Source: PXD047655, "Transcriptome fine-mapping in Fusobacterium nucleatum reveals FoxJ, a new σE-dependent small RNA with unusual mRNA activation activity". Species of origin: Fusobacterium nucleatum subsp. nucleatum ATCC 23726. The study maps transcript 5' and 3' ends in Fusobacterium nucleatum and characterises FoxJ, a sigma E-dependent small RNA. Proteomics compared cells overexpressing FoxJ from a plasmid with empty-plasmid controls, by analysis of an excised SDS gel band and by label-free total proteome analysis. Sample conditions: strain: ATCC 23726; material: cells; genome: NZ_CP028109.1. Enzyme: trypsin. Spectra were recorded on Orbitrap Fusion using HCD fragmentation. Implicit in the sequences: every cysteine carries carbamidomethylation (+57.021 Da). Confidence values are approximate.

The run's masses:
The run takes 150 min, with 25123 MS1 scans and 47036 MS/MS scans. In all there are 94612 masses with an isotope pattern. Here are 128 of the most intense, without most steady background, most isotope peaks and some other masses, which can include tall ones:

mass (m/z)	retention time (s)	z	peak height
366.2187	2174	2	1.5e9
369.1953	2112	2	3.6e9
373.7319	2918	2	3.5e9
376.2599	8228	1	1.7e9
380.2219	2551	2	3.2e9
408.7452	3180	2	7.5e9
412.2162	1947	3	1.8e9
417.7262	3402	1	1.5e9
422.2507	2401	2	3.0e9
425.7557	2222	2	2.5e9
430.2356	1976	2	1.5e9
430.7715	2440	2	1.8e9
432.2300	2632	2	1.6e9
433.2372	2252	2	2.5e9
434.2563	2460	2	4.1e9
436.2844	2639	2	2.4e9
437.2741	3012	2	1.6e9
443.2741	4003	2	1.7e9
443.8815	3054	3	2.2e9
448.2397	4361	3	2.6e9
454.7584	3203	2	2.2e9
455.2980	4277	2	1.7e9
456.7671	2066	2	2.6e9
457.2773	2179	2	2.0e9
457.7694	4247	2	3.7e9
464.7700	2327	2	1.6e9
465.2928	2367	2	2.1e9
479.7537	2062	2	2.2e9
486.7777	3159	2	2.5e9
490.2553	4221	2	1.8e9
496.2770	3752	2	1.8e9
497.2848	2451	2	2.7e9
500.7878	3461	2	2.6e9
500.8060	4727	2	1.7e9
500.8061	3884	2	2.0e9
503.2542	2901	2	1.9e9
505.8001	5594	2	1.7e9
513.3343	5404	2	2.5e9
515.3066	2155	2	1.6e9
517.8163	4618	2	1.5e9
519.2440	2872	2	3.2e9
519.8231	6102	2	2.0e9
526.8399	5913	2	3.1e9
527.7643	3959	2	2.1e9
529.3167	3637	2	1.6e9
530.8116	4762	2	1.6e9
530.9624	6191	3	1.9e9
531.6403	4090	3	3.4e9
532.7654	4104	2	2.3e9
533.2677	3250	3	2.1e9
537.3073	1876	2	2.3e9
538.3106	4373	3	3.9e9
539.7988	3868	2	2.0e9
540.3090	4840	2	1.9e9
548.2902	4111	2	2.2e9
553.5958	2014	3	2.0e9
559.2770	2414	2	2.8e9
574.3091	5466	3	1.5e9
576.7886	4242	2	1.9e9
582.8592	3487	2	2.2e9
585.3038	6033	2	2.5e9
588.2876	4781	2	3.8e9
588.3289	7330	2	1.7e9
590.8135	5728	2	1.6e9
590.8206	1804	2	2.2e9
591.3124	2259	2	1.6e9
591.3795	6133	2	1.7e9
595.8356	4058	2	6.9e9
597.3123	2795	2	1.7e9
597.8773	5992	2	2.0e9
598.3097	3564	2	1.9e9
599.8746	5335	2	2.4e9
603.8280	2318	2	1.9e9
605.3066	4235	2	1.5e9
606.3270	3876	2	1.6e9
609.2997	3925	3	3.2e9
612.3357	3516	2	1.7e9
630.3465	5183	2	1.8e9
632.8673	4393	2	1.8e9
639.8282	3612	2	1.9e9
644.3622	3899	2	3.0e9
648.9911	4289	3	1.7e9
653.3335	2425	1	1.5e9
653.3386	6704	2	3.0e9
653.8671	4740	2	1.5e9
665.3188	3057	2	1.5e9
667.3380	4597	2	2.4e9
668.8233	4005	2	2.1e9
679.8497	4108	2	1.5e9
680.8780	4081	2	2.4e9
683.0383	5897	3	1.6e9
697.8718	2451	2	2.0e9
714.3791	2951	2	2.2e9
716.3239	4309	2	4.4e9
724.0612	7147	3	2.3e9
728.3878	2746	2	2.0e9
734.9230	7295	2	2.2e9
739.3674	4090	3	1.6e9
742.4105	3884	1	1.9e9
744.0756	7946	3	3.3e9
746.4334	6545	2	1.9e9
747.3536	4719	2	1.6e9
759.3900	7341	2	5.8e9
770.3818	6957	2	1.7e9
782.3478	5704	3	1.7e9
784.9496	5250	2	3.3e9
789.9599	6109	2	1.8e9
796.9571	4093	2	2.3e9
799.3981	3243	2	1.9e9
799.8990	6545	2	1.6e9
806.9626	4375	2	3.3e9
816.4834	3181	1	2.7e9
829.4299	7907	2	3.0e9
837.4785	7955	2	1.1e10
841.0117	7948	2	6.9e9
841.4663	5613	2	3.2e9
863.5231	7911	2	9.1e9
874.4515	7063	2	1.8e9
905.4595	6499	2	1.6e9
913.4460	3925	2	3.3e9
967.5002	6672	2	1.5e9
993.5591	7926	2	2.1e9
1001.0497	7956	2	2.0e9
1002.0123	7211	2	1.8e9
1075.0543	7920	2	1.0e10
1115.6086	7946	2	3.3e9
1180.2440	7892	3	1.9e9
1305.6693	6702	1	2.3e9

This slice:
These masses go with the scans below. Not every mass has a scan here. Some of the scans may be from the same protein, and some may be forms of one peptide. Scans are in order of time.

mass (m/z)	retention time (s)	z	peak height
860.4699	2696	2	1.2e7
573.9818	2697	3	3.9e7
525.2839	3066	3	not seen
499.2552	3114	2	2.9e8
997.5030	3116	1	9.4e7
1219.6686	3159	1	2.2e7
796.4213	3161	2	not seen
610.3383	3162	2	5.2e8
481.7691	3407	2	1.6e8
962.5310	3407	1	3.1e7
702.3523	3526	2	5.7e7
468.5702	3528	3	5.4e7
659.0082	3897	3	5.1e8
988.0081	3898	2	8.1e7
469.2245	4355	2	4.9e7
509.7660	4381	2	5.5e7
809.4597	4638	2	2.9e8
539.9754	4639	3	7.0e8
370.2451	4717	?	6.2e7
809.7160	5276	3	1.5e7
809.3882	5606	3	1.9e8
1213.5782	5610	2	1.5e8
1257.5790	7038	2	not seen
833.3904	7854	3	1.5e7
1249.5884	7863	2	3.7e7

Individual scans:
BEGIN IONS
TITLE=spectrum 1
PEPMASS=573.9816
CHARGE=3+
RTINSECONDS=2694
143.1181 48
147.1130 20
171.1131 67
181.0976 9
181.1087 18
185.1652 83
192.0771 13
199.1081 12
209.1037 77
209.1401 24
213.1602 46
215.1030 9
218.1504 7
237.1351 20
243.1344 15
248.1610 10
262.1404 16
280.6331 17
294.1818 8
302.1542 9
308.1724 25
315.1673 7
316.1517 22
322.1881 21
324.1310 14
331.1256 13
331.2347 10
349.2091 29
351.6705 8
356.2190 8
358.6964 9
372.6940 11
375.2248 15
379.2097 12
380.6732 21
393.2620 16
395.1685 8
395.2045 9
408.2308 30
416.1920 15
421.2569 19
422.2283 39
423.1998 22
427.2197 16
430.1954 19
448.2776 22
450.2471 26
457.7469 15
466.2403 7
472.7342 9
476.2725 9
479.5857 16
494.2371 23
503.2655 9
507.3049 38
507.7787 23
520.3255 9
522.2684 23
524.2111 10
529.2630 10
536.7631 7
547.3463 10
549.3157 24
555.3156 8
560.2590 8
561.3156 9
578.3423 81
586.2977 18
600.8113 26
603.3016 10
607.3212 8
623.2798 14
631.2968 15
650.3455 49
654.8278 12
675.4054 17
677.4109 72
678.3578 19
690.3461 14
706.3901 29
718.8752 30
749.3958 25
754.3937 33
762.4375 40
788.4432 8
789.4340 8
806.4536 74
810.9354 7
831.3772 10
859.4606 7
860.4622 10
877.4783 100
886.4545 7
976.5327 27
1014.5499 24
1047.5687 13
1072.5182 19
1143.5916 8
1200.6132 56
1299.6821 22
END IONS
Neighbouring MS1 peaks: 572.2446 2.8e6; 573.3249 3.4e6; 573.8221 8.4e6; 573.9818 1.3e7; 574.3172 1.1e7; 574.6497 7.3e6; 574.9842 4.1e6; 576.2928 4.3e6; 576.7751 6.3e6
Peak identities: 147.1130 y1; 507.3049 y4; 578.3423 y5; 677.4109 y6; 806.4536 y7; 1014.5499 y9; 507.7787 y9++; 1143.5916 y10; 1200.6132 y11; 600.8113 y11++; 1299.6821 y12; 650.3455 y12++; 718.8752 y13++; 479.5857 y13+++; 754.3937 y14++; 503.2655 y14+++; 810.9354 y15++; 213.1602 b2; 421.2569 b4; 520.3255 b5; 706.3901 b7; 422.2283 b8++; 457.7469 b9++; 522.2684 b10++; 607.3212 b12++; 561.3156 y5-NH3; 788.4432 y7-H2O; 789.4340 y7-NH3; 860.4622 y8-NH3; 185.1652 a2; 393.2620 a4; 181.1087 internal AH-CO; 209.1037 internal AH; 209.1401 internal HV-CO; 237.1351 internal HV; 308.1724 internal AHV; 322.1881 internal LAH; 324.1310 internal GEH; 395.1685 internal GEHA; 423.1998 internal HVGE
Candidates:
1) VLAHVGEHAEVAGFRK [99%]
Source protein: Trigger factor (tig, Q8R5Z2)
Looks chimeric with: VAVDSGAVVTTK, charge 2, m/z 573.82; its peaks: 171.1131 b2; 248.1610 y2; 349.2091 y3; 448.2776 y4; 529.2630 b6; 547.3463 y5; 675.4054 y7; 762.4375 y8; 976.5327 y10; 1047.5687 y11

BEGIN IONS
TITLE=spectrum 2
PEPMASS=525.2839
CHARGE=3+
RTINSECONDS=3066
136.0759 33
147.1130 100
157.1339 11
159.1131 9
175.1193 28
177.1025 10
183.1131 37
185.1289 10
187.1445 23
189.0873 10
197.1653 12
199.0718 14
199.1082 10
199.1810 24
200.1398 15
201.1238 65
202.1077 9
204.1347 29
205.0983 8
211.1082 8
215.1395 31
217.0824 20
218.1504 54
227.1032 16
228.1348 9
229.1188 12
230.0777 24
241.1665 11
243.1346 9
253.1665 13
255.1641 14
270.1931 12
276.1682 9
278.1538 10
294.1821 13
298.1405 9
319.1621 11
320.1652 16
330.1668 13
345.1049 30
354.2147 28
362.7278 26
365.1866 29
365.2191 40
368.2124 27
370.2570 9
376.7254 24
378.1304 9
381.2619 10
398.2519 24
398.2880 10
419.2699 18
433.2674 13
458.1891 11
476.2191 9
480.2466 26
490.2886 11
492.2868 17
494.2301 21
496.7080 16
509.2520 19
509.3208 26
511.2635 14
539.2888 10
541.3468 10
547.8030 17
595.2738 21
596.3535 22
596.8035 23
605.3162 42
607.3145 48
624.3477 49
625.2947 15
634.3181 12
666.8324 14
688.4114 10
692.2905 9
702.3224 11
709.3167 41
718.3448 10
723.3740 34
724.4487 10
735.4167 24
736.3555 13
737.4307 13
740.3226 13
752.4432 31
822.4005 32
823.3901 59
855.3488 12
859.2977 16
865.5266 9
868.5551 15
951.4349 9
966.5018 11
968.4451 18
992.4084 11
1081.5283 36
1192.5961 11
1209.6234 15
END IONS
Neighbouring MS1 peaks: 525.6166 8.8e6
Peak identities: 147.1130 y1; 218.1504 y2; 365.2191 y3; 183.1131 y3++; 480.2466 y4; 595.2738 y5; 298.1405 y5++; 709.3167 y6; 822.4005 y7; 951.4349 y8; 666.8324 y11++; 723.3740 y12++; 398.2880 b3; 752.4432 b6; 376.7254 b6++; 865.5266 b7; 433.2674 b7++; 490.2886 b8++; 547.8030 b9++; 1209.6234 b10; 605.3162 b10++; 200.1398 y2-H2O; 201.1238 y2-NH3; 692.2905 y6-NH3; 381.2619 b3-NH3; 509.3208 b4-NH3; 255.1641 b4-NH3++; 735.4167 b6-NH3; 368.2124 b6-NH3++; 539.2888 b9-NH3++; 1192.5961 b10-NH3; 596.8035 b10-NH3++; 724.4487 a6; 199.1082 internal PE-CO; 215.1395 internal EL-CO; 227.1032 internal PE; 228.1348 internal LN; 230.0777 internal ND; 243.1346 internal EL; 270.1931 internal LR; 345.1049 internal NDD; 378.1304 internal DDF; 398.2519 internal LRQ; 458.1891 internal LNDD; 511.2635 internal RQPE
Candidates:
1) KLRQPELNDDFAK [99%]
Source protein: Trigger factor (tig, Q8R5Z2)

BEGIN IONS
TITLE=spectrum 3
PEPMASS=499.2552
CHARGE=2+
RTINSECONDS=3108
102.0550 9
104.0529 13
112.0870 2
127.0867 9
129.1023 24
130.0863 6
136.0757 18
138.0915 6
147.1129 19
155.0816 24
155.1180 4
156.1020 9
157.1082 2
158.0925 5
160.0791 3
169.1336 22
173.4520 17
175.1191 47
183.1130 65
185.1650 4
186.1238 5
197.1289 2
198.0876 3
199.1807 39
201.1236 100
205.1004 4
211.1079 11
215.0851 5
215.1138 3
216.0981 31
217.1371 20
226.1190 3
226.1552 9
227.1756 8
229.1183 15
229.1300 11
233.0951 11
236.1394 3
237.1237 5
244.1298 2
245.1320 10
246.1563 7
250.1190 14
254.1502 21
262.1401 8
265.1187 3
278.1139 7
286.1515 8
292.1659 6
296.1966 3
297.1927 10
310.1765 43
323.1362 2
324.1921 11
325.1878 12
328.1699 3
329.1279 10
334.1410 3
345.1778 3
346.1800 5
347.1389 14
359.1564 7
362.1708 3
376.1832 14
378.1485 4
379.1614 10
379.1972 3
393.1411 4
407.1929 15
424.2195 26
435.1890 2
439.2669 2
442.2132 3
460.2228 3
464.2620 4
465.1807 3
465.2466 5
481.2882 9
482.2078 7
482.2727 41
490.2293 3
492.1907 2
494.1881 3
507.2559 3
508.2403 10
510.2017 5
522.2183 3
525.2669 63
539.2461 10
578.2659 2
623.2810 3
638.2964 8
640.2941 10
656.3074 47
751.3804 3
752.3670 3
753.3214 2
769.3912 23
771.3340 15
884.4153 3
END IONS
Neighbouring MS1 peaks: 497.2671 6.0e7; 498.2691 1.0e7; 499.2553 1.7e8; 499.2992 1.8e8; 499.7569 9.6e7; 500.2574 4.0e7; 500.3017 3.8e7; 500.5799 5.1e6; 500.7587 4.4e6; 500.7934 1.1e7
Peak identities: 147.1129 y1; 310.1765 y2; 424.2195 y3; 525.2669 y4; 656.3074 y5; 769.3912 y6; 229.1183 b2; 129.1023 y1-H2O; 130.0863 y1-NH3; 292.1659 y2-H2O; 407.1929 y3-NH3; 507.2559 y4-H2O; 508.2403 y4-NH3; 638.2964 y5-H2O; 751.3804 y6-H2O; 752.3670 y6-NH3; 211.1079 b2-H2O; 324.1921 b3-H2O; 102.0550 a1; 201.1236 a2; 328.1699 internal LMT-H2O; 329.1279 internal MTN-H2O; 346.1800 internal LMT; 347.1389 internal MTN; 379.1614 internal TNY; 460.2228 internal LMTN; 510.2017 internal MTNY; 104.0529 immonium M; 136.0757 immonium Y
Candidates:
1) EVLMTNYK [95%]
Source protein: Trigger factor (tig, Q8R5Z2)

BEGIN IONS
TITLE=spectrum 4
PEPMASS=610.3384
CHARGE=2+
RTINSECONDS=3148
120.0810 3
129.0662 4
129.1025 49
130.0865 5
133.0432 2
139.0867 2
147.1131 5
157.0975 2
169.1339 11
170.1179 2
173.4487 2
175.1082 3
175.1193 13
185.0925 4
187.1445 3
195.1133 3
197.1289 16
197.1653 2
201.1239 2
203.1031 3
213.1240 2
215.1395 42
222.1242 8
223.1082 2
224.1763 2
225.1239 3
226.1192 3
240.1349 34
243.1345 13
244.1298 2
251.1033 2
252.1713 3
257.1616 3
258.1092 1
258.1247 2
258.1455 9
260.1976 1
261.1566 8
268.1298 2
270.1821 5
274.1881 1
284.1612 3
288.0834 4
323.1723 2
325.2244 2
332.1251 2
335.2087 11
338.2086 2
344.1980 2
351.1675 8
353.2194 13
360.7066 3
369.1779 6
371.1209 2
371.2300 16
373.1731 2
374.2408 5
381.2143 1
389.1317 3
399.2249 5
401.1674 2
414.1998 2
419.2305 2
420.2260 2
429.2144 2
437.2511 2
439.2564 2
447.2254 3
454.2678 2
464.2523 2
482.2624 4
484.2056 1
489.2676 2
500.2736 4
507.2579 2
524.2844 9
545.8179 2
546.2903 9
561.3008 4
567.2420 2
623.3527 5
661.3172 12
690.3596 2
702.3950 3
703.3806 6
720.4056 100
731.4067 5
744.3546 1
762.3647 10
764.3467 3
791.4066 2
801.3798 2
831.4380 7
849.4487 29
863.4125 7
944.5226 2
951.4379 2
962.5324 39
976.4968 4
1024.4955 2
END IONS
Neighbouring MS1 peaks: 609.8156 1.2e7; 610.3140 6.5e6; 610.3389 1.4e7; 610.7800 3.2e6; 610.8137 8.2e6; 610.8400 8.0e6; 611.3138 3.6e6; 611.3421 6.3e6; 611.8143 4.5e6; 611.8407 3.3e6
Peak identities: 175.1193 y1; 274.1881 y2; 437.2511 y3; 524.2844 y4; 623.3527 y5; 720.4056 y6; 360.7066 y6++; 849.4487 y7; 962.5324 y8; 545.8179 y9++; 258.1455 b2; 371.2300 b3; 500.2736 b4; 257.1616 y2-NH3; 420.2260 y3-NH3; 507.2579 y4-NH3; 702.3950 y6-H2O; 703.3806 y6-NH3; 831.4380 y7-H2O; 944.5226 y8-H2O; 240.1349 b2-H2O; 353.2194 b3-H2O; 482.2624 b4-H2O; 169.1339 internal PV-CO; 197.1289 internal PV; 215.1395 internal LE-CO; 223.1082 internal SY-CO; 225.1239 internal LE-H2O; 243.1345 internal LE; 251.1033 internal SY; 284.1612 internal PVS; 439.2564 internal LEPV; 447.2254 internal PVSY; 546.2903 internal PVSYV
Candidates:
1) EKLEPVSYVR [99%]
Source protein: Trigger factor (tig, Q8R5Z2)

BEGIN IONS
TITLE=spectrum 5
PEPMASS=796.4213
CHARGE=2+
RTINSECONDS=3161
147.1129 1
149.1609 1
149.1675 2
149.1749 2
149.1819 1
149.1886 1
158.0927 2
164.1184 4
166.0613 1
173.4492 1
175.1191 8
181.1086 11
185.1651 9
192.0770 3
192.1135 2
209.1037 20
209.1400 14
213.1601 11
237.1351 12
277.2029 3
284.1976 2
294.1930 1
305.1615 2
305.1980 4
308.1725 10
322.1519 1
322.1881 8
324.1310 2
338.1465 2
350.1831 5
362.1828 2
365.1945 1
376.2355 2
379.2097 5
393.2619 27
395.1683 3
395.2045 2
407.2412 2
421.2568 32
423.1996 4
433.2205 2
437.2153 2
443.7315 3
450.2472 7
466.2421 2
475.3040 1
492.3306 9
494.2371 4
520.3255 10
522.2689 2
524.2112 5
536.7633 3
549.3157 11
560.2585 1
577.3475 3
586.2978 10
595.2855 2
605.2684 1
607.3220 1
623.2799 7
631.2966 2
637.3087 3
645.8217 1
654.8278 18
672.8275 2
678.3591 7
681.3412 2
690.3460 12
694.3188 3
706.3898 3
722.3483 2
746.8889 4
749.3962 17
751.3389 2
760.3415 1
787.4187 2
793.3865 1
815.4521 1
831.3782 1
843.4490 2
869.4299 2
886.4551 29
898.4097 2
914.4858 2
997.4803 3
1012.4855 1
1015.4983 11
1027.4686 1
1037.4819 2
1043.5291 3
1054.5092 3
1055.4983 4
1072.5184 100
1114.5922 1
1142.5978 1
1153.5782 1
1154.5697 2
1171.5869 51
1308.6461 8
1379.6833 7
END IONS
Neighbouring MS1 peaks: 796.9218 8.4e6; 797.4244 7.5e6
Against scan 1, this peptide measures about 128.09 Da lighter. Shared peaks include that scan's b2, b4, b5, b7, b10++ and b12++. Shifted by that mass: scan 1's y4 to 379.2097 (y3 here), y5 to 450.2472 (y4 here), y6 to 549.3157 (y5 here), y7 to 678.3591 (y6 here), y9 to 886.4551 (y8 here).
Peak identities: 175.1191 y1; 322.1881 y2; 379.2097 y3; 450.2472 y4; 549.3157 y5; 678.3591 y6; 749.3962 y7; 886.4551 y8; 443.7315 y8++; 1015.4983 y9; 1072.5184 y10; 536.7633 y10++; 1171.5869 y11; 586.2978 y11++; 1308.6461 y12; 654.8278 y12++; 1379.6833 y13; 690.3460 y13++; 746.8889 y14++; 213.1601 b2; 284.1976 b3; 421.2568 b4; 520.3255 b5; 577.3475 b6; 706.3898 b7; 843.4490 b8; 914.4858 b9; 1043.5291 b10; 522.2689 b10++; 1142.5978 b11; 607.3220 b12++; 158.0927 y1-NH3; 305.1615 y2-NH3; 362.1828 y3-NH3; 433.2205 y4-NH3; 869.4299 y8-NH3; 997.4803 y9-H2O; 1054.5092 y10-H2O; 1055.4983 y10-NH3; 1153.5782 y11-H2O; 1154.5697 y11-NH3; 645.8217 y12-H2O++; 681.3412 y13-H2O++; 185.1651 a2; 393.2619 a4; 492.3306 a5; 815.4521 a8; 787.4187 precursor-H2O++; 181.1086 internal AH-CO; 209.1037 internal AH; 209.1400 internal HV-CO; 237.1351 internal HV; 308.1725 internal AHV; 324.1310 internal GEH; 338.1465 internal EHA; 365.1945 internal AHVG; 395.1683 internal GEHA; 423.1996 internal HVGE; 437.2153 internal HAEV
Candidates:
1) VLAHVGEHAEVAGFR [99%]
Source protein: Trigger factor (tig, Q8R5Z2)

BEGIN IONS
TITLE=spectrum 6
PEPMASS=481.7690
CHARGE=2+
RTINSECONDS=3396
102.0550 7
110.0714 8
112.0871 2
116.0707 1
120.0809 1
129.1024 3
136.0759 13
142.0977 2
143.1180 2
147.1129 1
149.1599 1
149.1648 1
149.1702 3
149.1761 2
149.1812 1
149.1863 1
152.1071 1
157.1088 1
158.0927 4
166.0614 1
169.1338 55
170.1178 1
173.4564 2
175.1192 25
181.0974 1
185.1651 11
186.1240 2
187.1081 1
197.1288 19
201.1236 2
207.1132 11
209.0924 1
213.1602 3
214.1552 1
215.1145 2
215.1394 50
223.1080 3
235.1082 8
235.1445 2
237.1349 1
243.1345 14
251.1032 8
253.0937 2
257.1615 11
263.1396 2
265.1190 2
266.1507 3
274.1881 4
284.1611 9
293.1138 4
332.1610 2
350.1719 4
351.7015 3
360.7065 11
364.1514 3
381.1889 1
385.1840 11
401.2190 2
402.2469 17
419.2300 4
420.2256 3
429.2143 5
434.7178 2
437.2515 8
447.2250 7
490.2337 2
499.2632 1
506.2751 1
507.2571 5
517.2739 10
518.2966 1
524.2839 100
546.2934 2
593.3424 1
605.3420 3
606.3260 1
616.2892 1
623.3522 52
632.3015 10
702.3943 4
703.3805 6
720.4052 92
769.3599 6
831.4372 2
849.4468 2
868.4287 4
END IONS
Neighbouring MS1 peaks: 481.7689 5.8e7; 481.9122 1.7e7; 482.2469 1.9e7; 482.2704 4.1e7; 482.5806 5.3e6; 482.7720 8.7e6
Against scan 4, the neutral mass is about 257.14 Da lighter. The peaks in common include scan 4's y1, y2, y3, y4, y5, y6, y6++ and y7. Moved by the same mass: scan 4's b4 to 243.1345 (b2 here).
Peak identities: 175.1192 y1; 274.1881 y2; 437.2515 y3; 524.2839 y4; 623.3522 y5; 720.4052 y6; 360.7065 y6++; 849.4468 y7; 243.1345 b2; 157.1088 y1-H2O; 158.0927 y1-NH3; 257.1615 y2-NH3; 420.2256 y3-NH3; 506.2751 y4-H2O; 507.2571 y4-NH3; 605.3420 y5-H2O; 606.3260 y5-NH3; 702.3943 y6-H2O; 703.3805 y6-NH3; 351.7015 y6-H2O++; 831.4372 y7-H2O; 215.1394 a2; 169.1338 internal PV-CO; 187.1081 internal VS; 197.1288 internal PV; 223.1080 internal SY-CO; 235.1445 internal YV-CO; 251.1032 internal SY; 263.1396 internal YV; 266.1507 internal PVS-H2O; 284.1611 internal PVS; 332.1610 internal VSY-H2O; 350.1719 internal VSY; 447.2250 internal PVSY; 546.2934 internal PVSYV; 102.0550 immonium E; 112.0871 immonium R-NH3; 136.0759 immonium Y
Candidates:
1) LEPVSYVR [99%]
Source protein: Trigger factor (tig, Q8R5Z2)

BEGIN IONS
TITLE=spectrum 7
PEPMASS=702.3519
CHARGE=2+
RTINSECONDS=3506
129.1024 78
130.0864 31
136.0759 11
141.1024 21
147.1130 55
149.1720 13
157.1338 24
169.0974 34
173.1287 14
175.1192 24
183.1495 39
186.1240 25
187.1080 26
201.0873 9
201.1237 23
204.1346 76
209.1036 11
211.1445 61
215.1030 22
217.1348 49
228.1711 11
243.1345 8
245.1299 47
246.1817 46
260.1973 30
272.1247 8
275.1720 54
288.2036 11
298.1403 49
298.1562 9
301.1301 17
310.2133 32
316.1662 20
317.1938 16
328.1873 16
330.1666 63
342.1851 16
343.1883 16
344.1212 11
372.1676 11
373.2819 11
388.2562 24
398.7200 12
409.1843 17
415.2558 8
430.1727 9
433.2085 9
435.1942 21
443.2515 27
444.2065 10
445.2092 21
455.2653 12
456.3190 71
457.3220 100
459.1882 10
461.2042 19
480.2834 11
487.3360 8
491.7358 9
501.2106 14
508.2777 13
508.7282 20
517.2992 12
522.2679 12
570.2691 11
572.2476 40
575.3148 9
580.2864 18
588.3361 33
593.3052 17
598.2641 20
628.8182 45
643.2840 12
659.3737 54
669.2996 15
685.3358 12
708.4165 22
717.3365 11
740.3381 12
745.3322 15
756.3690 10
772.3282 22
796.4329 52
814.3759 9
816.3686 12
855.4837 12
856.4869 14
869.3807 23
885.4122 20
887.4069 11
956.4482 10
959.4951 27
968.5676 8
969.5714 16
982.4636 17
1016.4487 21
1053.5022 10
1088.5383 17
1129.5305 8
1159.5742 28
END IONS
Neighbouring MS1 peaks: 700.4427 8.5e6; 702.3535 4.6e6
Peak identities: 147.1130 y1; 204.1346 y2; 275.1720 y3; 388.2562 y4; 517.2992 y5; 588.3361 y6; 659.3737 y7; 796.4329 y8; 398.7200 y8++; 959.4951 y9; 1088.5383 y10; 1159.5742 y11; 580.2864 y11++; 628.8182 y12++; 245.1299 b2; 316.1662 b3; 445.2092 b4; 745.3322 b6; 816.3686 b7; 887.4069 b8; 444.2065 b8++; 1016.4487 b9; 508.7282 b9++; 1129.5305 b10; 129.1024 y1-H2O; 130.0864 y1-NH3; 186.1240 y2-H2O; 187.1080 y2-NH3; 298.1562 b3-H2O; 217.1348 a2; 717.3365 a6; 272.1247 internal AAE; 298.1403 internal PAE; 372.1676 internal YHA; 409.1843 internal HAAE; 430.1727 internal EYH; 461.2042 internal PAEY; 501.2106 internal AEYH; 598.2641 internal PAEYH; 669.2996 internal PAEYHA; 136.0759 immonium Y
Candidates:
1) FPAEYHAAELAGK [99%]
Source protein: Trigger factor (tig, Q8R5Z2)

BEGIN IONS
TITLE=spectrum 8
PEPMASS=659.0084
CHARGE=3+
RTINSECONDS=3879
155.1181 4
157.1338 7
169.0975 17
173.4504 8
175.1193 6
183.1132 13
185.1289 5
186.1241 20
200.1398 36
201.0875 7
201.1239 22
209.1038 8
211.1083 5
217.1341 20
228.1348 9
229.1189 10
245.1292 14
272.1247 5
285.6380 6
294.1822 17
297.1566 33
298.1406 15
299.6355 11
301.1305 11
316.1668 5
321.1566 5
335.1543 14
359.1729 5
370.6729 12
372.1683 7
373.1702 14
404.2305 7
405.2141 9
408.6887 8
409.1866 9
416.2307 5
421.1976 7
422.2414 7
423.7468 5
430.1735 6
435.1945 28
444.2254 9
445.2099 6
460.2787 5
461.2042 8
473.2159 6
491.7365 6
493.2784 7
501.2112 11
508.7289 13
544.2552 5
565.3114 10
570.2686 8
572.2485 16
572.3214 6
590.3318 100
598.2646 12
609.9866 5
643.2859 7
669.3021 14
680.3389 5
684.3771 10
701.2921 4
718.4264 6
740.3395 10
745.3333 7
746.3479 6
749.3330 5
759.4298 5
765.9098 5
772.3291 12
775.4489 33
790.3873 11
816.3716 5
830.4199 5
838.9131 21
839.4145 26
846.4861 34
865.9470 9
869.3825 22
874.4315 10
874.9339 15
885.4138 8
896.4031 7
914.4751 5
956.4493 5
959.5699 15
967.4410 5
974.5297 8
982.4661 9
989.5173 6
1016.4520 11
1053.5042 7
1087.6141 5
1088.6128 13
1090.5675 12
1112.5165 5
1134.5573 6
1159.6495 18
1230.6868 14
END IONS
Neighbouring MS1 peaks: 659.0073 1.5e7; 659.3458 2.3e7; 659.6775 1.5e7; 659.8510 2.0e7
Compared with scan 7, the neutral mass is about 571.31 Da heavier. Recurring here: scan 7's b2, b3, b4, b6, b7, b9 and b9++. Shifted by that mass: scan 7's y1 to 718.4264 (y6 here), y2 to 775.4489 (y7 here), y3 to 846.4861 (y8 here), y4 to 959.5699 (y9 here), y5 to 1088.6128 (y10 here).
Peak identities: 294.1822 y2; 422.2414 y3; 493.2784 y4; 590.3318 y5; 718.4264 y6; 775.4489 y7; 846.4861 y8; 423.7468 y8++; 959.5699 y9; 1088.6128 y10; 1159.6495 y11; 1230.6868 y12; 684.3771 y13++; 765.9098 y14++; 865.9470 y16++; 914.4751 y17++; 609.9866 y17+++; 245.1292 b2; 316.1668 b3; 445.2099 b4; 745.3333 b6; 373.1702 b6++; 816.3716 b7; 408.6887 b7++; 1016.4520 b9; 508.7289 b9++; 404.2305 y3-H2O; 405.2141 y3-NH3; 217.1341 a2; 157.1338 internal LA-CO; 169.0975 internal PA; 185.1289 internal LA; 186.1241 internal GK; 201.0875 internal AE; 209.1038 internal HA; 272.1247 internal AAE; 297.1566 internal PAQ; 298.1406 internal PAE; 301.1305 internal YH; 372.1683 internal YHA; 409.1866 internal HAAE; 430.1735 internal EYH; 444.2254 internal PAQF; 461.2042 internal PAEY; 501.2112 internal AEYH; 598.2646 internal PAEYH; 669.3021 internal PAEYHA
Candidates:
1) FPAEYHAAELAGKPAQFK [99%]
Source protein: Trigger factor (tig, Q8R5Z2)

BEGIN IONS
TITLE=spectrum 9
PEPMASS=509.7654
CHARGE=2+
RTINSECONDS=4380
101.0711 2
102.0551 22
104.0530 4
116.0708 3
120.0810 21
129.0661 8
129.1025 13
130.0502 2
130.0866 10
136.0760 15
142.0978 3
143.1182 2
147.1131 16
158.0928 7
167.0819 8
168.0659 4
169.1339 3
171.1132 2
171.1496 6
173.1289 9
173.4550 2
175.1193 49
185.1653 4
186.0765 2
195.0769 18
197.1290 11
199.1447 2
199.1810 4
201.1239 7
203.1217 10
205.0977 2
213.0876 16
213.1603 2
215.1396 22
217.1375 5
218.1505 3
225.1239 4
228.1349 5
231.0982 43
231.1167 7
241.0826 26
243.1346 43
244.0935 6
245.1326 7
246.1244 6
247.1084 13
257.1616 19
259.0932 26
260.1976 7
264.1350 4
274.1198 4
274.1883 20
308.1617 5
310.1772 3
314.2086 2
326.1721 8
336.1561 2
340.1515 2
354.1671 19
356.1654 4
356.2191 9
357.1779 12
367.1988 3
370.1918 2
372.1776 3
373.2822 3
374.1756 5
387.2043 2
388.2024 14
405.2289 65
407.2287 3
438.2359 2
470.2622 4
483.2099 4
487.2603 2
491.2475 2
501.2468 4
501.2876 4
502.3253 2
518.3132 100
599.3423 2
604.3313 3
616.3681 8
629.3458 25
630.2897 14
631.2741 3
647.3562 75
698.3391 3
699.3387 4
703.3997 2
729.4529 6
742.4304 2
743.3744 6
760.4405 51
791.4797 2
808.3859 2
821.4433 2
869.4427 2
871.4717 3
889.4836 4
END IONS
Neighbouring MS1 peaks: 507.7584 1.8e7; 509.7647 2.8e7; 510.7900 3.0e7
Peak identities: 175.1193 y1; 274.1883 y2; 405.2289 y3; 518.3132 y4; 647.3562 y5; 760.4405 y6; 889.4836 y7; 259.0932 b2; 372.1776 b3; 158.0928 y1-NH3; 257.1616 y2-NH3; 388.2024 y3-NH3; 501.2876 y4-NH3; 629.3458 y5-H2O; 742.4304 y6-H2O; 871.4717 y7-H2O; 241.0826 b2-H2O; 354.1671 b3-H2O; 483.2099 b4-H2O; 102.0551 a1; 231.0982 a2; 203.1217 internal MV-CO; 215.1396 internal EL-CO; 217.1375 internal IM-CO; 225.1239 internal EL-H2O; 231.1167 internal MV; 243.1346 internal EL; 245.1326 internal IM; 356.1654 internal EIM-H2O; 356.2191 internal LEI; 374.1756 internal EIM; 487.2603 internal LEIM; 104.0530 immonium M
Candidates:
1) EELEIMVR [99%]
Source protein: Trigger factor (tig, Q8R5Z2)

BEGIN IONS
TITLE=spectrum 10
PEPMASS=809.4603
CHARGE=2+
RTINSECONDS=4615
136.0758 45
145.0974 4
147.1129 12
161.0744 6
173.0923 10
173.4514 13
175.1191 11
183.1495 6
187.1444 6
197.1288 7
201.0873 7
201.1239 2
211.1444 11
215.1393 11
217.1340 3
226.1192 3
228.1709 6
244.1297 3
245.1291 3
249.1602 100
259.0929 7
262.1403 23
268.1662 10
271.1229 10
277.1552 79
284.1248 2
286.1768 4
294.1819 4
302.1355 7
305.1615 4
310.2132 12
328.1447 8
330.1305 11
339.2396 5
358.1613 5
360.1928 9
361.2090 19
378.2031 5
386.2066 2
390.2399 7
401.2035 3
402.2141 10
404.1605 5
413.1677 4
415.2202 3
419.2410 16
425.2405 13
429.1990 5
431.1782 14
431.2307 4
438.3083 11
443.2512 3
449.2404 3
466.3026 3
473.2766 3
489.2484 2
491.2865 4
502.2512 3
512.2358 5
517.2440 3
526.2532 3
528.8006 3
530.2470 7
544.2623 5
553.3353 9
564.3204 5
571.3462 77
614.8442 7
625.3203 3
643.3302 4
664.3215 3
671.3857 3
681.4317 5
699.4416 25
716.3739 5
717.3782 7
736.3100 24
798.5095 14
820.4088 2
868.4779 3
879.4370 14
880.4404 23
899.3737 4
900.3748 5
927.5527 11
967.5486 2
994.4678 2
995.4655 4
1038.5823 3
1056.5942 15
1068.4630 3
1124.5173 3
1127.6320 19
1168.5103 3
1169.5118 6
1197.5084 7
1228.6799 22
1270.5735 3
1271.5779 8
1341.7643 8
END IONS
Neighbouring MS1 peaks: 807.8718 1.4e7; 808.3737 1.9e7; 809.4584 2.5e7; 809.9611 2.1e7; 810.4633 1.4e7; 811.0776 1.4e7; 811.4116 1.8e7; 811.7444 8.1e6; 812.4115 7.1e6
Peak identities: 147.1129 y1; 262.1403 y2; 361.2090 y3; 571.3462 y5; 699.4416 y6; 798.5095 y7; 927.5527 y8; 1056.5942 y9; 528.8006 y9++; 1127.6320 y10; 564.3204 y10++; 1228.6799 y11; 614.8442 y11++; 1341.7643 y12; 671.3857 y12++; 277.1552 b2; 390.2399 b3; 491.2865 b4; 820.4088 b7; 244.1297 y2-H2O; 553.3353 y5-H2O; 681.4317 y6-H2O; 1038.5823 y9-H2O; 473.2766 b4-H2O; 249.1602 a2; 145.0974 internal TA-CO; 173.0923 internal TA; 183.1495 internal PI-CO; 187.1444 internal LT-CO; 197.1288 internal LT-H2O; 201.0873 internal AE; 211.1444 internal PI; 215.1393 internal LT; 228.1709 internal VK; 259.0929 internal EE; 268.1662 internal LTA-H2O; 284.1248 internal TAE-H2O; 286.1768 internal LTA; 302.1355 internal TAE; 310.2132 internal PIV; 330.1305 internal AEE; 339.2396 internal KPI; 358.1613 internal EEV; 360.1928 internal YLT-H2O; 378.2031 internal YLT; 415.2202 internal LTAE; 425.2405 internal PIVD; 429.1990 internal AEEV; 431.1782 internal TAEE; 438.3083 internal VKPI; 449.2404 internal YLTA; 136.0758 immonium Y
Candidates:
1) LYLTAEEVKPIVDK [99%]
Source protein: a variant or close relative of Trigger factor (tig, Q8R5Z2)

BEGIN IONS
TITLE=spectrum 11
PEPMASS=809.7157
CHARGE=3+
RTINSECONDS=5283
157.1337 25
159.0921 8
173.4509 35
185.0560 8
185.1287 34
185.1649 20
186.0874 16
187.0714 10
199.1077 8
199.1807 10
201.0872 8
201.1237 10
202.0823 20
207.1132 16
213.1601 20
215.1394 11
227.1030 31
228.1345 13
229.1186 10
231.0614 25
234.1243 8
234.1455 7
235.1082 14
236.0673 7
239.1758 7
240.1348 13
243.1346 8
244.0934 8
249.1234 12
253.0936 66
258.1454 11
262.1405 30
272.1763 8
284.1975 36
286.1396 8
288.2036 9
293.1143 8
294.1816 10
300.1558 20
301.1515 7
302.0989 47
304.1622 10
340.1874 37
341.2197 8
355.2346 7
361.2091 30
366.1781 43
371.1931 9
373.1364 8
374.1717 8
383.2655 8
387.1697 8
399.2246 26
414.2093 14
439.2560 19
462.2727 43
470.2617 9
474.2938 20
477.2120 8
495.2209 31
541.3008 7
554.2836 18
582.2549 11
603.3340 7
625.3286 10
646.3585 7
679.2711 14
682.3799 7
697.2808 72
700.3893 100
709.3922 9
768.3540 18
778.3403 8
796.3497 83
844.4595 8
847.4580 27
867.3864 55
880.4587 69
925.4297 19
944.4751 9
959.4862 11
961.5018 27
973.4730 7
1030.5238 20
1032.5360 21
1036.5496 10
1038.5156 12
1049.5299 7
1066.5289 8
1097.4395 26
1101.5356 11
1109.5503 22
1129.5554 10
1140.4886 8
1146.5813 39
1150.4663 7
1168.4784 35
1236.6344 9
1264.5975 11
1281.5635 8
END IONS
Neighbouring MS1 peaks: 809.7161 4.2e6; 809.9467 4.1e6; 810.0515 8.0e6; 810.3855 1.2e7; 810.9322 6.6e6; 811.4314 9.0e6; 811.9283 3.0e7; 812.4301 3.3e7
Peak identities: 262.1405 y2; 361.2091 y3; 474.2938 y4; 603.3340 y5; 700.3893 y6; 847.4580 y7; 961.5018 y8; 1032.5360 y9; 1146.5813 y10; 253.0936 b2; 366.1781 b3; 495.2209 b4; 582.2549 b5; 697.2808 b6; 796.3497 b7; 867.3864 b8; 1097.4395 b10; 1168.4784 b11; 1281.5635 b12; 682.3799 y6-H2O; 944.4751 y8-NH3; 1129.5554 y10-NH3; 477.2120 b4-H2O; 679.2711 b6-H2O; 778.3403 b7-H2O; 1150.4663 b11-H2O; 768.3540 a7; 1140.4886 a11; 157.1337 internal AI-CO; 185.1287 internal AI; 185.1649 internal IV-CO; 186.0874 internal NA; 187.0714 internal AN[Deamidated]; 199.1077 internal PE-CO; 213.1601 internal IV; 215.1394 internal IE-CO; 227.1030 internal PE; 228.1345 internal IN; 231.0614 internal N[Deamidated]D; 243.1346 internal IE; 286.1396 internal DVA; 300.1558 internal DAI; 302.0989 internal AN[Deamidated]D; 340.1874 internal PEI; 373.1364 internal AN[Deamidated]DA; 374.1717 internal FPE; 439.2560 internal PEIV; 554.2836 internal PEIVD
Candidates:
1) DHIESDVAN[Deamidated]DAINANFPEIVDK [95%]
Source protein: Trigger factor (tig, Q8R5Z2)

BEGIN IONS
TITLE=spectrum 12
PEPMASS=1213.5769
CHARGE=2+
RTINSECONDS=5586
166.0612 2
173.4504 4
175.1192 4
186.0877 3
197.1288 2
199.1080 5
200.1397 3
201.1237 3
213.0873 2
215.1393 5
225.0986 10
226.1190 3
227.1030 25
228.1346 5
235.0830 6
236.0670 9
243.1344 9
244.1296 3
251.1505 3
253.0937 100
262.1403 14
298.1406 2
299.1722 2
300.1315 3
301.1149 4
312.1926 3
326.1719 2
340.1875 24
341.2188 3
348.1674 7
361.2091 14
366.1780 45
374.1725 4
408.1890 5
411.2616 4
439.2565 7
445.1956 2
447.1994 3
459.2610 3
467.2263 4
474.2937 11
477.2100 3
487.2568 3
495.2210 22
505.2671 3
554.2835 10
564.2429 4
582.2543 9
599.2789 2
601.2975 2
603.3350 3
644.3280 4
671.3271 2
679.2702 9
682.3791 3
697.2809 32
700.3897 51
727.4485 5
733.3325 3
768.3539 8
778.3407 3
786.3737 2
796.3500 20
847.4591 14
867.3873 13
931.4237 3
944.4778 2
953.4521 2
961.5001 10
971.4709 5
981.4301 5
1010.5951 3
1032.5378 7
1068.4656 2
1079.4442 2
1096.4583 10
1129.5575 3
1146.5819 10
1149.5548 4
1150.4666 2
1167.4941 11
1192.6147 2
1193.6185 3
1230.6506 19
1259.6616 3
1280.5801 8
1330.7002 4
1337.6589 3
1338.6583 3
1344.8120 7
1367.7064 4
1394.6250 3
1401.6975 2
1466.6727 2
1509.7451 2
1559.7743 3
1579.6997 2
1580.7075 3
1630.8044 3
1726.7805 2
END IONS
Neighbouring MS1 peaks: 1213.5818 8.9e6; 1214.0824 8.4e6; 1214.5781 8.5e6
Relative to scan 11, the neutral mass is about 0.99 Da lighter. Recurring here: scan 11's y3, y4, y5, y6, y7, y8, y9 and y10. Moved by the same mass: scan 11's b10 to 1096.4583, b11 to 1167.4941, b12 to 1280.5801.
Peak identities: 262.1403 y2; 361.2091 y3; 474.2937 y4; 603.3350 y5; 700.3897 y6; 847.4591 y7; 961.5001 y8; 1032.5378 y9; 1146.5819 y10; 1259.6616 y11; 1330.7002 y12; 1559.7743 y14; 1630.8044 y15; 253.0937 b2; 366.1780 b3; 495.2210 b4; 582.2543 b5; 697.2809 b6; 796.3500 b7; 867.3873 b8; 981.4301 b9; 1096.4583 b10; 1167.4941 b11; 1280.5801 b12; 1394.6250 b13; 733.3325 b14++; 1579.6997 b15; 1726.7805 b16; 244.1296 y2-H2O; 682.3791 y6-H2O; 944.4778 y8-NH3; 1129.5575 y10-NH3; 235.0830 b2-H2O; 348.1674 b3-H2O; 477.2100 b4-H2O; 564.2429 b5-H2O; 679.2702 b6-H2O; 778.3407 b7-H2O; 1150.4666 b11-NH3; 225.0986 a2; 467.2263 a4; 768.3539 a7; 1068.4656 a10; 186.0877 internal AN; 199.1080 internal PE-CO; 200.1397 internal IN-CO; 215.1393 internal IE-CO; 227.1030 internal PE; 228.1346 internal IN; 243.1344 internal IE; 251.1505 internal HI; 299.1722 internal AIN; 300.1315 internal NAN; 301.1149 internal AND; 340.1875 internal PEI; 374.1725 internal FPE; 439.2565 internal PEIV; 445.1956 internal IESD; 447.1994 internal NANF; 487.2568 internal FPEI; 554.2835 internal PEIVD; 1580.7075 b15 M+1
Candidates:
1) DHIESDVANDAINANFPEIVDK [99%]
Source protein: Trigger factor (tig, Q8R5Z2)

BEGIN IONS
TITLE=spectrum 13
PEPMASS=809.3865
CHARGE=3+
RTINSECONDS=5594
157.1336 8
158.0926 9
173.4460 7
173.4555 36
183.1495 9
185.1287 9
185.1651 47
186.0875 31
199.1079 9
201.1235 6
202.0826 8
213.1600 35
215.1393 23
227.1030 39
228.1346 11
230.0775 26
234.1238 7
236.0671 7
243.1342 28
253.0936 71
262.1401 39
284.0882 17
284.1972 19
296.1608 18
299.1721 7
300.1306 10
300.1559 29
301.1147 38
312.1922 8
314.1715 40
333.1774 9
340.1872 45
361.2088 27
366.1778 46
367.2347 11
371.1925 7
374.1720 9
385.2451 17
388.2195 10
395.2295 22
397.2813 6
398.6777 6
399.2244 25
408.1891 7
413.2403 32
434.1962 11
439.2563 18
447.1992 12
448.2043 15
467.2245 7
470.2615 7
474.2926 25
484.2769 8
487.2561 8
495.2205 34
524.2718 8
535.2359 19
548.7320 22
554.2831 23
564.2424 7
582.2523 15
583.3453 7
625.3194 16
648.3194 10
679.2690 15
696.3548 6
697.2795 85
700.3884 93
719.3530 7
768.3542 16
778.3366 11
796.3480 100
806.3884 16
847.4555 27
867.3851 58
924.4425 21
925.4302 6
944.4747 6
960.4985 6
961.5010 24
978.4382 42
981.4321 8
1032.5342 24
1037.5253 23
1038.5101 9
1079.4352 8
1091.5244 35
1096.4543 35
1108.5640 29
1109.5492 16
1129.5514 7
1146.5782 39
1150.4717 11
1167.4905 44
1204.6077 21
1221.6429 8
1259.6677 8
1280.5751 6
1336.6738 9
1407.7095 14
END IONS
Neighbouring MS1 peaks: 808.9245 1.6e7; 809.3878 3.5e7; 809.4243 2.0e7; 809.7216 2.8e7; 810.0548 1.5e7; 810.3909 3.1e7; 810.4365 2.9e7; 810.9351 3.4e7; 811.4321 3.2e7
Same neutral mass as scan 12, in a different charge state and at about the same time. Recurring here: scan 12's y3, y4, y6, y7, y8, y9, y10 and y11.
Peak identities: 262.1401 y2; 361.2088 y3; 474.2926 y4; 700.3884 y6; 847.4555 y7; 961.5010 y8; 1032.5342 y9; 1146.5782 y10; 1259.6677 y11; 253.0936 b2; 366.1778 b3; 495.2205 b4; 582.2523 b5; 697.2795 b6; 796.3480 b7; 398.6777 b7++; 867.3851 b8; 434.1962 b8++; 981.4321 b9; 1096.4543 b10; 548.7320 b10++; 1167.4905 b11; 1280.5751 b12; 944.4747 y8-NH3; 1129.5514 y10-NH3; 564.2424 b5-H2O; 679.2690 b6-H2O; 778.3366 b7-H2O; 1079.4352 b10-NH3; 1150.4717 b11-NH3; 467.2245 a4; 768.3542 a7; 157.1336 internal AI-CO; 158.0926 internal AN-CO; 185.1287 internal AI; 185.1651 internal IV-CO; 186.0875 internal AN; 199.1079 internal PE-CO; 202.0826 internal ND-CO; 213.1600 internal IV; 215.1393 internal IE-CO; 227.1030 internal PE; 228.1346 internal IN; 230.0775 internal ND; 243.1342 internal IE; 299.1721 internal AIN; 300.1306 internal NAN; 300.1559 internal DAI; 301.1147 internal AND; 340.1872 internal PEI; 374.1720 internal FPE; 439.2563 internal PEIV; 447.1992 internal NANF; 487.2561 internal FPEI; 554.2831 internal PEIVD
Candidates:
1) DHIESDVANDAINANFPEIVDK [99%]
Source protein: Trigger factor (tig, Q8R5Z2)

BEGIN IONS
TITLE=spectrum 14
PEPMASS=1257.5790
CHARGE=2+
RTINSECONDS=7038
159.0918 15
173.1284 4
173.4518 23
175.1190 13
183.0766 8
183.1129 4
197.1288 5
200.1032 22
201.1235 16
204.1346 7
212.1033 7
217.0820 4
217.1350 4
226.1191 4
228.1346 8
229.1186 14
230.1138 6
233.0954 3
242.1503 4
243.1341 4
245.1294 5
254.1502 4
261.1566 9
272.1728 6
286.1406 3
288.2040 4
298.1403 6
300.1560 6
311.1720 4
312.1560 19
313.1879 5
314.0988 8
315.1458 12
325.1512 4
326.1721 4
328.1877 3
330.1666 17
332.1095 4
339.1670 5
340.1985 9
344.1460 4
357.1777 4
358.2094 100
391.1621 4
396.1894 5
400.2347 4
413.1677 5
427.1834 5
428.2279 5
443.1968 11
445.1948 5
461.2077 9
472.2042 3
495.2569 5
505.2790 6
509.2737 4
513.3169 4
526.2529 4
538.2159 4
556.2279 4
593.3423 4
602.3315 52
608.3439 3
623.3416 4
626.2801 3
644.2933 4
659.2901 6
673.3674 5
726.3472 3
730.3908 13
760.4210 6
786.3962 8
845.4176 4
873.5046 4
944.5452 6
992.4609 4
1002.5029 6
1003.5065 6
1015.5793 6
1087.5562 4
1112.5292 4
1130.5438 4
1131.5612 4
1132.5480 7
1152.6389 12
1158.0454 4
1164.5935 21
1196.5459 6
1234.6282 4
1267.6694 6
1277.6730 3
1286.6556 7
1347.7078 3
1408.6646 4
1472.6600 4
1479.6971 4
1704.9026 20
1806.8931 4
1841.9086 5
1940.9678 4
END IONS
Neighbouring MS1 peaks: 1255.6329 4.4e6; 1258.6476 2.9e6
Peak identities: 204.1346 y2; 261.1566 y3; 358.2094 y4; 505.2790 y5; 602.3315 y6; 673.3674 y7; 730.3908 y8; 845.4176 y9; 992.4609 y10; 1196.5459 y12; 1472.6600 y14; 200.1032 b2; 313.1879 b3; 644.2933 b6; 340.1985 y4-H2O; 1132.5480 y12-CH4SO; 1408.6646 y14-CH4SO; 1479.6971 y15-CH4SO; 183.0766 b2-NH3; 626.2801 b6-H2O; 212.1033 internal PGG; 226.1191 internal GAP; 300.1560 internal DLA; 314.0988 internal DDT-H2O; 328.1877 internal VDL; 332.1095 internal DDT; 344.1460 internal LDD; 357.1777 internal QLD; 445.1948 internal LDDT; 472.2042 internal QLDD
Candidates:
1) AQLDDTVDLAFEGFM[Oxidation]DGAPFPGGK [99%]
Source protein: Trigger factor (tig, Q8R5Z2)

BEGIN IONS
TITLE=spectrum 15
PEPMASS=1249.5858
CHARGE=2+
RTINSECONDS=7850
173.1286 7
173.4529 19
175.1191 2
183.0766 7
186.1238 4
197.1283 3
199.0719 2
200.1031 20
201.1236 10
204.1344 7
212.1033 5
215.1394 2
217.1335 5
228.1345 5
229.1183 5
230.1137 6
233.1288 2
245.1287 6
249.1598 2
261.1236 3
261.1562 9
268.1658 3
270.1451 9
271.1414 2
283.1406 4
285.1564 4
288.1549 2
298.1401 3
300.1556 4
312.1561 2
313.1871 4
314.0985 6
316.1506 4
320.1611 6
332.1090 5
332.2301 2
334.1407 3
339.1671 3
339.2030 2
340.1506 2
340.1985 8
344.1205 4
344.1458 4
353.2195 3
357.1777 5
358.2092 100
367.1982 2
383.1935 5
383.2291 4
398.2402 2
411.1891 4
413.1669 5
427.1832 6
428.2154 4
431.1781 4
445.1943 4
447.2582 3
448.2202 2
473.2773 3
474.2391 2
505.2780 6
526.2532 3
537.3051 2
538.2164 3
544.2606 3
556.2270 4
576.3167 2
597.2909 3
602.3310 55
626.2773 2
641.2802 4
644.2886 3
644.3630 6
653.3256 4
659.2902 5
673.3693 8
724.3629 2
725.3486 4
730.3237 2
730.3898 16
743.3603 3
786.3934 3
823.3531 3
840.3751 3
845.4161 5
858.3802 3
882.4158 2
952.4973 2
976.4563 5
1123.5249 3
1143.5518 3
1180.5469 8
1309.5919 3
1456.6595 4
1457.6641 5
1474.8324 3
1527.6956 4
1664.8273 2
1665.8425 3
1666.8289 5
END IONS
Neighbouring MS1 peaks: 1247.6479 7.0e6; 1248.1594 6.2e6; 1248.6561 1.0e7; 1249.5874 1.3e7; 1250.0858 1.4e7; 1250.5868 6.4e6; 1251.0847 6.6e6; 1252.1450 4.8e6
Relative to scan 14, the neutral mass is about 15.99 Da lighter. Recurring here: that scan's y2, y3, y4, y5, y6, y7, y8 and y9. Shifted by that mass: scan 14's y10 to 976.4563, y12 to 1180.5469, y14 to 1456.6595.
Peak identities: 204.1344 y2; 261.1562 y3; 358.2092 y4; 505.2780 y5; 602.3310 y6; 673.3693 y7; 730.3898 y8; 845.4161 y9; 976.4563 y10; 1123.5249 y11; 1180.5469 y12; 1309.5919 y13; 1456.6595 y14; 1527.6956 y15; 200.1031 b2; 313.1871 b3; 428.2154 b4; 644.2886 b6; 743.3603 b7; 858.3802 b8; 186.1238 y2-H2O; 340.1985 y4-H2O; 183.0766 b2-NH3; 411.1891 b4-NH3; 626.2773 b6-H2O; 725.3486 b7-H2O; 840.3751 b8-H2O; 173.1286 internal TV-CO; 201.1236 internal TV; 212.1033 internal PGG; 217.1335 internal PF-CO; 229.1183 internal LD; 245.1287 internal PF; 298.1401 internal DTV-H2O; 300.1556 internal DLA; 314.0985 internal DDT-H2O; 316.1506 internal DTV; 332.1090 internal DDT; 334.1407 internal FEG; 344.1458 internal LDD; 357.1777 internal QLD; 431.1781 internal DDTV; 445.1943 internal LDDT; 1457.6641 y14 M+1
Candidates:
1) AQLDDTVDLAFEGFMDGAPFPGGK [99%]
Source protein: Trigger factor (tig, Q8R5Z2)

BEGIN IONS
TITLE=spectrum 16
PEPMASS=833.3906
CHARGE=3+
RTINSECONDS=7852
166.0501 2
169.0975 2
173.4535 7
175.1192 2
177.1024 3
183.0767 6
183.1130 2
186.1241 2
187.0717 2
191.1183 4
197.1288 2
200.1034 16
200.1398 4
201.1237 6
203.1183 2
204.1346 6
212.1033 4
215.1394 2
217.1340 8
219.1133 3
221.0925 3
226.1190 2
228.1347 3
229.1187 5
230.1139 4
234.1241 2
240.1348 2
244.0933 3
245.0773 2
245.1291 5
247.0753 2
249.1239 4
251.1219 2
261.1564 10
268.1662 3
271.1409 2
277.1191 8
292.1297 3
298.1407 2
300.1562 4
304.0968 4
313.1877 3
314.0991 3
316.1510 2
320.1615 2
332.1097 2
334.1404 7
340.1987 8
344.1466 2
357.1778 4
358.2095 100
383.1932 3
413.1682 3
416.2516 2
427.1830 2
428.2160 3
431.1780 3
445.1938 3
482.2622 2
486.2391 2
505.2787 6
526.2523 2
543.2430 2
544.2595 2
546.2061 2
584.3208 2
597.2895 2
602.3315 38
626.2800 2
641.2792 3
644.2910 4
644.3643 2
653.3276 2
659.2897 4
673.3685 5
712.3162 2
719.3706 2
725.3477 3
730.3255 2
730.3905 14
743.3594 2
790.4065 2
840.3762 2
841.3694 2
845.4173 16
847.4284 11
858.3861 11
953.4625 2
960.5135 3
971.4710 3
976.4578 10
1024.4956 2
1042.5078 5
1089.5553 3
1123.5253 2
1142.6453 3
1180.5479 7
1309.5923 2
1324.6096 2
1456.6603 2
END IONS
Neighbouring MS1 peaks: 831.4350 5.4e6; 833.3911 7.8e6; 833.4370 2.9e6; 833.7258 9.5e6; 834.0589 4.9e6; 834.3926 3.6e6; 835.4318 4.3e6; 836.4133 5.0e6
Same neutral mass as scan 15, in a different charge state and at about the same time. The peaks in common include scan 15's y7, y8, y9, y10, y11, y12, y13 and y14.
Peak identities: 204.1346 y2; 261.1564 y3; 358.2095 y4; 505.2787 y5; 602.3315 y6; 673.3685 y7; 730.3905 y8; 845.4173 y9; 976.4578 y10; 1123.5253 y11; 1180.5479 y12; 1309.5923 y13; 1456.6603 y14; 200.1034 b2; 313.1877 b3; 428.2160 b4; 543.2430 b5; 644.2910 b6; 743.3594 b7; 858.3861 b8; 971.4710 b9; 1042.5078 b10; 186.1241 y2-H2O; 340.1987 y4-H2O; 183.0767 b2-NH3; 626.2800 b6-H2O; 725.3477 b7-H2O; 840.3762 b8-H2O; 953.4625 b9-H2O; 1024.4956 b10-H2O; 169.0975 internal AP; 183.1130 internal TV-H2O; 187.0717 internal EG; 191.1183 internal AF-CO; 201.1237 internal TV; 212.1033 internal PGG; 217.1340 internal PF-CO; 219.1133 internal AF; 226.1190 internal GAP; 229.1187 internal LD; 244.0933 internal DGA; 245.1291 internal PF; 247.0753 internal MD; 249.1239 internal FE-CO; 277.1191 internal FE; 298.1407 internal DTV-H2O; 300.1562 internal DLA; 304.0968 internal MDG; 314.0991 internal DDT-H2O; 316.1510 internal DTV; 332.1097 internal DDT; 334.1404 internal FEG; 344.1466 internal LDD; 357.1778 internal QLD; 431.1780 internal DDTV; 445.1938 internal LDDT
Candidates:
1) AQLDDTVDLAFEGFMDGAPFPGGK [99%]
Source protein: Trigger factor (tig, Q8R5Z2)

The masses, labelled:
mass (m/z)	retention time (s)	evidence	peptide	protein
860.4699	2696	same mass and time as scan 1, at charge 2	VLAHVGEHAEVAGFRK	tig
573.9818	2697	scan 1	VLAHVGEHAEVAGFRK	tig
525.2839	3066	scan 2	KLRQPELNDDFAK	tig
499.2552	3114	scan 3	EVLMTNYK	tig
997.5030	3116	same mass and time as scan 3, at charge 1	EVLMTNYK	tig
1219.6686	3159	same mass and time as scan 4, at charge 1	EKLEPVSYVR	tig
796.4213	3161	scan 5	VLAHVGEHAEVAGFR	tig
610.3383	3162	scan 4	EKLEPVSYVR	tig
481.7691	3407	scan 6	LEPVSYVR	tig
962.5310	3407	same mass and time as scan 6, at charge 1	LEPVSYVR	tig
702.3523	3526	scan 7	FPAEYHAAELAGK	tig
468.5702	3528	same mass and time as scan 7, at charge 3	FPAEYHAAELAGK	tig
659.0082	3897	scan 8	FPAEYHAAELAGKPAQFK	tig
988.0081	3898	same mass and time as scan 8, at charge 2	FPAEYHAAELAGKPAQFK	tig
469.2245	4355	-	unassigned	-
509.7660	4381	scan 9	EELEIMVR	tig
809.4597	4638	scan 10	LYLTAEEVKPIVDK	a variant or close relative of tig
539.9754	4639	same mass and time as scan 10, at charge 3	LYLTAEEVKPIVDK	a variant or close relative of tig
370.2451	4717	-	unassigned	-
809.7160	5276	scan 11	DHIESDVAN[Deamidated]DAINANFPEIVDK	tig
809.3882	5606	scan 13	DHIESDVANDAINANFPEIVDK	tig
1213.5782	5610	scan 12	DHIESDVANDAINANFPEIVDK	tig
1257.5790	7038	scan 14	AQLDDTVDLAFEGFM[Oxidation]DGAPFPGGK	tig
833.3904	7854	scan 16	AQLDDTVDLAFEGFMDGAPFPGGK	tig
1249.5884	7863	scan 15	AQLDDTVDLAFEGFMDGAPFPGGK	tig

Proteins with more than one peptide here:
- Scans 1, 2, 3, 4, 5, 6, 7, 8, 9, 10, 11, 12, 13, 14, 15 and 16: 12 peptides of Trigger factor (tig, Q8R5Z2) or of its close relatives.